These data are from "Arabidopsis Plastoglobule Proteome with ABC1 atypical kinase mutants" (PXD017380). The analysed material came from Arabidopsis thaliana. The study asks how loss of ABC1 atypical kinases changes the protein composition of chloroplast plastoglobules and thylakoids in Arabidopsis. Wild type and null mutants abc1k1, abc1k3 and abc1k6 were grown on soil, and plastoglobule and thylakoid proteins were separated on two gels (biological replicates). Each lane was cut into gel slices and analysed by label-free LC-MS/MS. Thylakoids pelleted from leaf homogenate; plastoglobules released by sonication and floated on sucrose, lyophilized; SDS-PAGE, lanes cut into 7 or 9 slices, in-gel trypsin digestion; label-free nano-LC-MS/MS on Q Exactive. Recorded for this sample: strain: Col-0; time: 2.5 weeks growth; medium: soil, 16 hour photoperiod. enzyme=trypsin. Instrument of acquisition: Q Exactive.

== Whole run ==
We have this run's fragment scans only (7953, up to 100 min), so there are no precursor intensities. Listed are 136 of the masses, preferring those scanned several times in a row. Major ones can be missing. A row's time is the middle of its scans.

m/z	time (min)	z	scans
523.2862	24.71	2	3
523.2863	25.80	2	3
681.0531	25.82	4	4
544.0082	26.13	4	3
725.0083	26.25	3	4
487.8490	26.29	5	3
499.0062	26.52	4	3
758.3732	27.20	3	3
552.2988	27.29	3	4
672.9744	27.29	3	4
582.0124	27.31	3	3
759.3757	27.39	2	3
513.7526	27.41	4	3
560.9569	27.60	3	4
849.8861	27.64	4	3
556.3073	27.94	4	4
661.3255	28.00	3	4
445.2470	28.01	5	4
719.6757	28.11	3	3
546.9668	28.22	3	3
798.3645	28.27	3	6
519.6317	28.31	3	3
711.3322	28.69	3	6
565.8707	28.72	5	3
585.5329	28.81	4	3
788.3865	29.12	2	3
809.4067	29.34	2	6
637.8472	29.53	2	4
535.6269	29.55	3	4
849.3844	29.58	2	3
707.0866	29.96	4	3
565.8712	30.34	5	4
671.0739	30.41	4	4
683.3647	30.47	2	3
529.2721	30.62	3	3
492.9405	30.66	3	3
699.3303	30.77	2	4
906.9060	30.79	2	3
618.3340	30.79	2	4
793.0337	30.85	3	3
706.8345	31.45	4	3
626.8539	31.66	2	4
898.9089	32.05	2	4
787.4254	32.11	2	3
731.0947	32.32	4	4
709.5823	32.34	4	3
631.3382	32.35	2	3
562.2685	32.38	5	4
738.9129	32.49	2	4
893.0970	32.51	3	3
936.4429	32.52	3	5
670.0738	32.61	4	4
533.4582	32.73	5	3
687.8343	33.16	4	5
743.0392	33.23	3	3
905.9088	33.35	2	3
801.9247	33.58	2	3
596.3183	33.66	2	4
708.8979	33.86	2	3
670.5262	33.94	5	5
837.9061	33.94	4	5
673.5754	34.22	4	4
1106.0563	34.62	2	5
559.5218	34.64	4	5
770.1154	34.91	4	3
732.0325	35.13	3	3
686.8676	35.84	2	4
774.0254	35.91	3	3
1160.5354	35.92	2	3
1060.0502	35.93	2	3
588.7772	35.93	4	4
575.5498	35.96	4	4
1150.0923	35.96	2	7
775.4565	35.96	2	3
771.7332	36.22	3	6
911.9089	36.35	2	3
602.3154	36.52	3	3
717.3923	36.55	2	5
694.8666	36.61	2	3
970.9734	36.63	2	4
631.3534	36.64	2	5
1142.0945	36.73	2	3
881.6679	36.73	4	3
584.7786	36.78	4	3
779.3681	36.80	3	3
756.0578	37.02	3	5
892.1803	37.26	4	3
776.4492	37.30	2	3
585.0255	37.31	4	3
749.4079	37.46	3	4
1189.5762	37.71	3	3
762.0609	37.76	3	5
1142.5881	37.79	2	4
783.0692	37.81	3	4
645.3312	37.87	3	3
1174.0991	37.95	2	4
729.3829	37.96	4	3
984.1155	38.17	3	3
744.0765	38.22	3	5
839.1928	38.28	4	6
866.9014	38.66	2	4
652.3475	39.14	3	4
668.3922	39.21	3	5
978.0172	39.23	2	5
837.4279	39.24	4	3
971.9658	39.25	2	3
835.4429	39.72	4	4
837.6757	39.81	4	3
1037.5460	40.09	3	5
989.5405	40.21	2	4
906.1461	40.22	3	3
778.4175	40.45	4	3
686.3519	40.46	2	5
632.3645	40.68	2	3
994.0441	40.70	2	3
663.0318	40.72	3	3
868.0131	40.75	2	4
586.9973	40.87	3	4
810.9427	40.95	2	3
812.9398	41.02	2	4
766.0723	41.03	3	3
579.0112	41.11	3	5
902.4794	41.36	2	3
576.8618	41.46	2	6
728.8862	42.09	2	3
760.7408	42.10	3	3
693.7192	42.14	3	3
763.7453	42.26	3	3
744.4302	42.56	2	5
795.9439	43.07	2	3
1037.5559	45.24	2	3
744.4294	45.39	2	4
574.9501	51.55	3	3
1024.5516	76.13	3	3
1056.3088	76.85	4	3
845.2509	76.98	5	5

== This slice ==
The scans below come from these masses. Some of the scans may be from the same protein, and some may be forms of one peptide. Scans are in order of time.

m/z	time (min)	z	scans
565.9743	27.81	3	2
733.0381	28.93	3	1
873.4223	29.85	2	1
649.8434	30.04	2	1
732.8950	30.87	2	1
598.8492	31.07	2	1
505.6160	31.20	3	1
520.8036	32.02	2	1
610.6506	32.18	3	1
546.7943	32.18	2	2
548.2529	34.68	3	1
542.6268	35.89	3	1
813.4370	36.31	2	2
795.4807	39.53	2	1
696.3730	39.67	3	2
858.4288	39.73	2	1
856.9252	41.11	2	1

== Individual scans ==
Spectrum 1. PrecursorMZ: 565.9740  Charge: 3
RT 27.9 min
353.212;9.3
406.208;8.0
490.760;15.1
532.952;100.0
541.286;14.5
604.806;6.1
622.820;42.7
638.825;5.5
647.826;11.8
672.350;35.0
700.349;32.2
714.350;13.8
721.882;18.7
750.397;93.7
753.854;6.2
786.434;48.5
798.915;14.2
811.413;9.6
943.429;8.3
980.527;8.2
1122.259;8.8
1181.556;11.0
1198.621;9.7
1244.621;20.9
Peaks accounted for:
1244.62	y10
622.82	y10 2+
672.35	y11 2+ +V
721.88	y12 2+ +V
750.40	y13 2+ +G
798.92	y14 2+ +P
532.95	y14 3+
353.21	b4
714.35	y6-H2O
Ranked matches:
1. VPGVVLENREQDNVK 90%
Protein: Phospholipase A(1) DAD1, chloroplastic (DAD1, Q948R1)

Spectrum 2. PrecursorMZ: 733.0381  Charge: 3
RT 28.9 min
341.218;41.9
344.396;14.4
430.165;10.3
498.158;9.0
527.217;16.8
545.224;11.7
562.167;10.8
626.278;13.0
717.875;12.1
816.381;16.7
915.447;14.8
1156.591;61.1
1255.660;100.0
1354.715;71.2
Peaks accounted for:
341.22	y3 +PPK
1156.59	y10
1255.66	y11 +V
1354.72	y12 +V
430.17	b4
Ranked matches:
1. AQDDVNTVVVDENSIKEPPK 90%
Protein: Transcription factor GTE4 (GTE4, Q9LNC4)

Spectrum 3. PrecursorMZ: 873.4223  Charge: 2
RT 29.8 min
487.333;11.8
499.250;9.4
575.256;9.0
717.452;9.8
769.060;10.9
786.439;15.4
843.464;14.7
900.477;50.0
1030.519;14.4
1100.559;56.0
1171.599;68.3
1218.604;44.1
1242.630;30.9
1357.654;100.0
Peaks accounted for:
487.33	y4
786.44	y7 +PSD
843.46	y8 +G
900.48	y9 +G
1100.56	y11 +AE
1171.60	y12 +A
1242.63	y13 +A
1357.65	y14 +D
575.26	b6
Ranked matches:
1. AM[Oxidation]AVDAAAEGGPSDLNLK 90%
Protein: UDP-glycosyltransferase 75C1 (UGT75C1, Q0WW21)

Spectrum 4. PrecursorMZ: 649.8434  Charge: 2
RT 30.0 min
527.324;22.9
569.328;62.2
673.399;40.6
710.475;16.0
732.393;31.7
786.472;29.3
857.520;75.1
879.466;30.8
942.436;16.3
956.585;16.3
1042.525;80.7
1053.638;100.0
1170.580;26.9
Peaks accounted for:
569.33	y5
732.39	y6 +Y
879.47	y7 +F
1042.53	y8 +Y
1170.58	y9 +Q
942.44	b7
Ranked matches:
1. KQYFYPDLPK 99%
Protein: Glutamyl-tRNA(Gln) amidotransferase subunit B, chloroplastic/mitochondrial (GATB, Q9FV81)
Apparently also in the isolation window: DKPVALSIVQAR, 2+, precursor 648.89. Ions: y6 673.40, y8 857.52, y9 956.59, y10 1053.64

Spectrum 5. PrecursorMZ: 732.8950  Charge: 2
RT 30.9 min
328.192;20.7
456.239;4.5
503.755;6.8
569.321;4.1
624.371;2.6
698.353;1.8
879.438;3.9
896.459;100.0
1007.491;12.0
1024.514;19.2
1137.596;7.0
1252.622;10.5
Peaks accounted for:
569.32	y4
698.35	y5 +E
1024.51	y8 +PTQ
896.46	b7
1007.49	y8-NH3
503.76	y8-H2O 2+
879.44	b7-NH3
Ranked matches:
1. RQRPTQEKHER 90%
Protein: hypothetical protein (AT9943_LOCUS21258, A0A7G2FDD8)

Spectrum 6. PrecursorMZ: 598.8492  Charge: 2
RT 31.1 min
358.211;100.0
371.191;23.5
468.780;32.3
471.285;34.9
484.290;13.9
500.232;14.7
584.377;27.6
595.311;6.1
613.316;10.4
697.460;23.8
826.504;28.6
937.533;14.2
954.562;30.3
Peaks accounted for:
358.21	y3 +PNK
471.29	y4 +L
584.38	y5 +L
697.46	y6 +I
826.50	y7 +E
954.56	y8 +Q
371.19	b3 +LEQ
500.23	b4 +E
613.32	b5 +I
937.53	y8-NH3
468.78	y8-H2O 2+
595.31	b5-H2O
Ranked matches:
1. LEQEILLPNK 99%
Protein: [Fructose-bisphosphate aldolase]-lysine N-methyltransferase, chloroplastic (LSMT-L, Q9XI84)

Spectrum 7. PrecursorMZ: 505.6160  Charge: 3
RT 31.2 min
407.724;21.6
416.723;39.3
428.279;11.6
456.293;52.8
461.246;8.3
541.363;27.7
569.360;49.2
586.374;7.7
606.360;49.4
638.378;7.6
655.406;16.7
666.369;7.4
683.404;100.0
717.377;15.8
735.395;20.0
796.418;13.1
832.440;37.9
Peaks accounted for:
735.40	y7
832.44	y8 +P
416.72	y8 2+
569.36	b4
683.40	b5 +N
717.38	y7-H2O
407.72	y8-H2O 2+
666.37	b5-NH3
428.28	a3
541.36	a4
655.41	a5
Ranked matches:
1. RLWINPETVTASK 90%
Protein: [Fructose-bisphosphate aldolase]-lysine N-methyltransferase, chloroplastic (LSMT-L, Q9XI84)

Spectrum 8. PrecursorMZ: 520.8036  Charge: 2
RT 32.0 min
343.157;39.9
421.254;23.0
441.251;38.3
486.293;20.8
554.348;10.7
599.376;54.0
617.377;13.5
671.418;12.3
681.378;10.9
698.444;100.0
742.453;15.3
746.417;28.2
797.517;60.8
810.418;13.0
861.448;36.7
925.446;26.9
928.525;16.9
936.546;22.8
Peaks accounted for:
486.29	y4
599.38	y5 +L
698.44	y6 +V
797.52	y7 +V
Ranked matches:
1. NEVVLEIPK 99%
Protein: [Fructose-bisphosphate aldolase]-lysine N-methyltransferase, chloroplastic (LSMT-L, Q9XI84)

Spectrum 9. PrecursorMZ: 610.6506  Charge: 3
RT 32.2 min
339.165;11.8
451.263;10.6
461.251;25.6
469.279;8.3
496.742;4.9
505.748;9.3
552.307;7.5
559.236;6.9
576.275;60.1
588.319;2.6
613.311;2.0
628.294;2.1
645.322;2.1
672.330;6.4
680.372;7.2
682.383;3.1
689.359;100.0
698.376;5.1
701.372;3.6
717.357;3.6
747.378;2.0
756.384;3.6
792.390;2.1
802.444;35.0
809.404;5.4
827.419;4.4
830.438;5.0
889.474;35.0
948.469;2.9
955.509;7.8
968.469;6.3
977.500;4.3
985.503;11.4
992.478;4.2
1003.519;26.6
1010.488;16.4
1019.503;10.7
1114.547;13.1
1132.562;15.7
Peaks accounted for:
461.25	y4
576.28	y5 +D
689.36	y6 +L
802.44	y7 +L
889.47	y8 +S
1003.52	y9 +N
1132.56	y10 +E
469.28	b5
827.42	b8 +TQE
672.33	y6-NH3
985.50	y9-H2O
1114.55	y10-H2O
339.17	b4-NH3
451.26	b5-H2O
680.37	b7-H2O
1010.49	b10-H2O
Ranked matches:
1. QGVAITQENSLLDNTAR 99%
Protein: Glucose-6-phosphate isomerase 1, chloroplastic (PGI1, Q8H103)

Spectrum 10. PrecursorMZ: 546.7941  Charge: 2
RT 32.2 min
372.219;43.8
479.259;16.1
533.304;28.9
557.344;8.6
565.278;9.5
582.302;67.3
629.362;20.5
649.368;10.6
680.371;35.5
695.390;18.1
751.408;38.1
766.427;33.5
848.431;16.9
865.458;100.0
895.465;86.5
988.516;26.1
Peaks accounted for:
533.30	y5
680.37	y6 +F
751.41	y7 +A
865.46	y8 +N
848.43	y8-NH3
Ranked matches:
1. NLNAFSAISR 90%
Protein: Glutamyl-tRNA(Gln) amidotransferase subunit B, chloroplastic/mitochondrial (GATB, Q9FV81)

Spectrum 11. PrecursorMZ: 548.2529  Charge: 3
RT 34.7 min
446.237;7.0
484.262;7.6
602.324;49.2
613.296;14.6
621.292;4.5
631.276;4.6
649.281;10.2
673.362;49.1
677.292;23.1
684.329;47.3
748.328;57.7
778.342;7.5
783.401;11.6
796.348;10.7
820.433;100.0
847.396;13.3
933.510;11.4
Peaks accounted for:
677.29	y5
748.33	y6 +A
847.40	y7 +V
649.28	b6
796.35	b7 +F
613.30	y5-CH4SO
684.33	y6-CH4SO
783.40	y7-CH4SO
631.28	b6-H2O
778.34	b7-H2O
Ranked matches:
1. VGFTDEFVAEM[Oxidation]EPR 90%
Protein: Glucose-6-phosphate isomerase 1, chloroplastic (PGI1, Q8H103)

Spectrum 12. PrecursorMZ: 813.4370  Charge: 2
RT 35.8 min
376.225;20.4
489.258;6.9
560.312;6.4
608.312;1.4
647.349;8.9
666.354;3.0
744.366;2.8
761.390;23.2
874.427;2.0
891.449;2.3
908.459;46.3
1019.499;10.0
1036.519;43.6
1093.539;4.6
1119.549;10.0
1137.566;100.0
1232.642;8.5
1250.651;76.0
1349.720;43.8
Peaks accounted for:
560.31	y5
647.35	y6 +S
761.39	y7 +N
908.46	y8 +F
1036.52	y9 +Q
1137.57	y10 +T
1250.65	y11 +L
1349.72	y12 +V
376.23	b3 +IYV
744.37	y7-NH3
1019.50	y9-NH3
1119.55	y10-H2O
1232.64	y11-H2O
666.35	y12-H2O 2+
Ranked matches:
1. IYVLTQFNSASLNR 99%
Protein: Glucose-1-phosphate adenylyltransferase small subunit, chloroplastic (APS1, P55228)

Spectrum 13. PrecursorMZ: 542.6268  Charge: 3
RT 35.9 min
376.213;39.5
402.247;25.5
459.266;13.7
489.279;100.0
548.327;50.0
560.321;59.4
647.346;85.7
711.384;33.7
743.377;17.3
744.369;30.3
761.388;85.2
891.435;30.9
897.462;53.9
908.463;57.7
The same neutral mass as scan 12, in a different charge state and at about the same time. Shared peaks include scan 12's y5, y6, y7 and y8.
Peaks accounted for:
402.25	y3 +LNR
489.28	y4 +S
560.32	y5 +A
647.35	y6 +S
761.39	y7 +N
908.46	y8 +F
743.38	y7-H2O
744.37	y7-NH3
891.44	y8-NH3
Ranked matches:
1. IYVLTQFNSASLNR 90%
Protein: Glucose-1-phosphate adenylyltransferase small subunit, chloroplastic (APS1, P55228)

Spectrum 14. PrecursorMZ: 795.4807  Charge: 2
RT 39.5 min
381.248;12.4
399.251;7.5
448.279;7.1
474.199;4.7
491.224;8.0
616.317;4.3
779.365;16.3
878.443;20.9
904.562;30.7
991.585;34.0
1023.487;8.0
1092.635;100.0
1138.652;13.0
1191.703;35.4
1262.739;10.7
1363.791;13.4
Peaks accounted for:
448.28	y4
904.56	y8
991.59	y9 +S
1092.64	y10 +T
1191.70	y11 +V
1262.74	y12 +A
1363.79	y13 +T
381.25	b4-H2O
Ranked matches:
1. LLTAVTSPVFLSTLK 99%
Protein: Esterase/lipase/thioesterase family protein (ELT4, Q9FLL7)

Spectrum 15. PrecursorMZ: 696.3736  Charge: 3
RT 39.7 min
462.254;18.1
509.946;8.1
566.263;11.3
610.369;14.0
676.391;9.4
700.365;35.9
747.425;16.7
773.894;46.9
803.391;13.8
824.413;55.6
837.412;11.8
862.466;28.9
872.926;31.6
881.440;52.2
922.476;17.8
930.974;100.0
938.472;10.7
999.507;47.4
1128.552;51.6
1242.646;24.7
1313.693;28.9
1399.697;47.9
Peaks accounted for:
462.25	y4
676.39	y6 +LT
747.43	y7 +A
862.47	y8 +D
999.51	y9 +H
1128.55	y10 +E
1399.70	y13 +SAL
700.37	y13 2+
773.89	y14 2+ +F
824.41	y15 2+ +T
881.44	y16 2+ +N
930.97	y17 2+ +V
872.93	y16-NH3 2+
Ranked matches:
1. ILVNTFSALEHDALTSVEK 99%
Protein: UDP-glycosyltransferase 75C1 (UGT75C1, Q0WW21)

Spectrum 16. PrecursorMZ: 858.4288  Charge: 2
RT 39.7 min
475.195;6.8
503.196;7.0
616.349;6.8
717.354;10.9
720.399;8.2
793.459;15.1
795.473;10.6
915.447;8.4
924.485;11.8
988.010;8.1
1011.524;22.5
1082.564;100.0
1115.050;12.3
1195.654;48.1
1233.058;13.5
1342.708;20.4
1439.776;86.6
Peaks accounted for:
793.46	y7
924.49	y8 +M
1011.52	y9 +S
1082.56	y10 +A
1195.65	y11 +I
1342.71	y12 +F
1439.78	y13 +P
720.40	y13 2+
503.20	b4-H2O
Ranked matches:
1. EM[Oxidation]PFIASMGIYVVSR 99%
Protein: Glucose-1-phosphate adenylyltransferase small subunit, chloroplastic (APS1, P55228)

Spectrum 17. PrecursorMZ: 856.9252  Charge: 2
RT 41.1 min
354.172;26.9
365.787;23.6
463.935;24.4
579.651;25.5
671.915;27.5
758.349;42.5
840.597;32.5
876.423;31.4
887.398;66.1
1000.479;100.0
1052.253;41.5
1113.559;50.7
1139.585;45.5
Peaks accounted for:
758.35	y5
887.40	y6 +E
1000.48	y7 +L
1113.56	y8 +I
354.17	b3-H2O
Ranked matches:
1. ELELDILEYYQER 90%
Protein: [Fructose-bisphosphate aldolase]-lysine N-methyltransferase, chloroplastic (LSMT-L, Q9XI84)

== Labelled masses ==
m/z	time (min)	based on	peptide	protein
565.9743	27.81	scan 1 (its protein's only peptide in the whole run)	VPGVVLENREQDNVK	DAD1 (rests on one peptide)
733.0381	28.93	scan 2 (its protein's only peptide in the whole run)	AQDDVNTVVVDENSIKEPPK	GTE4 (rests on one peptide)
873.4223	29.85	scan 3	AM[Oxidation]AVDAAAEGGPSDLNLK	UGT75C1
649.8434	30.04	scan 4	KQYFYPDLPK	GATB
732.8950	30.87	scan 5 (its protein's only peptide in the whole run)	RQRPTQEKHER	hypothetical protein (A0A7G2FDD8) (rests on one peptide)
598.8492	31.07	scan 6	LEQEILLPNK	LSMT-L
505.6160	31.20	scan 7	RLWINPETVTASK	LSMT-L
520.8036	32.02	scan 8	NEVVLEIPK	LSMT-L
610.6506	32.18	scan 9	QGVAITQENSLLDNTAR	PGI1
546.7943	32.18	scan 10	NLNAFSAISR	GATB
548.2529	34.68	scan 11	VGFTDEFVAEM[Oxidation]EPR	PGI1
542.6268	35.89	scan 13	IYVLTQFNSASLNR	APS1
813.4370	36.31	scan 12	IYVLTQFNSASLNR	APS1
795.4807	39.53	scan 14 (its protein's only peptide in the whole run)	LLTAVTSPVFLSTLK	ELT4 (rests on one peptide)
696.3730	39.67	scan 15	ILVNTFSALEHDALTSVEK	UGT75C1
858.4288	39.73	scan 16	EM[Oxidation]PFIASMGIYVVSR	APS1
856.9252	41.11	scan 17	ELELDILEYYQER	LSMT-L

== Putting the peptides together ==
- Scans 3 and 15: 2 peptides of UDP-glycosyltransferase 75C1 (UGT75C1, Q0WW21). These scans cover residues 213-231 and 432-449 of its 456 residues.
- Scans 4 and 10: 2 peptides of Glutamyl-tRNA(Gln) amidotransferase subunit B, chloroplastic/mitochondrial (GATB, Q9FV81). These scans cover residues 146-155 and 286-295 of its 550 residues.
- Scans 6, 7, 8 and 17: 4 peptides of [Fructose-bisphosphate aldolase]-lysine N-methyltransferase, chloroplastic (LSMT-L, Q9XI84). These scans cover residues 88-109, 186-195 and 450-462 of its 482 residues.
- Scans 9 and 11: 2 peptides of Glucose-6-phosphate isomerase 1, chloroplastic (PGI1, Q8H103). These scans cover residues 97-110 and 275-291 of its 613 residues.
- Scans 12, 13 and 16: 2 peptides of Glucose-1-phosphate adenylyltransferase small subunit, chloroplastic (APS1, P55228). These scans cover residues 139-152 and 292-306 of its 520 residues.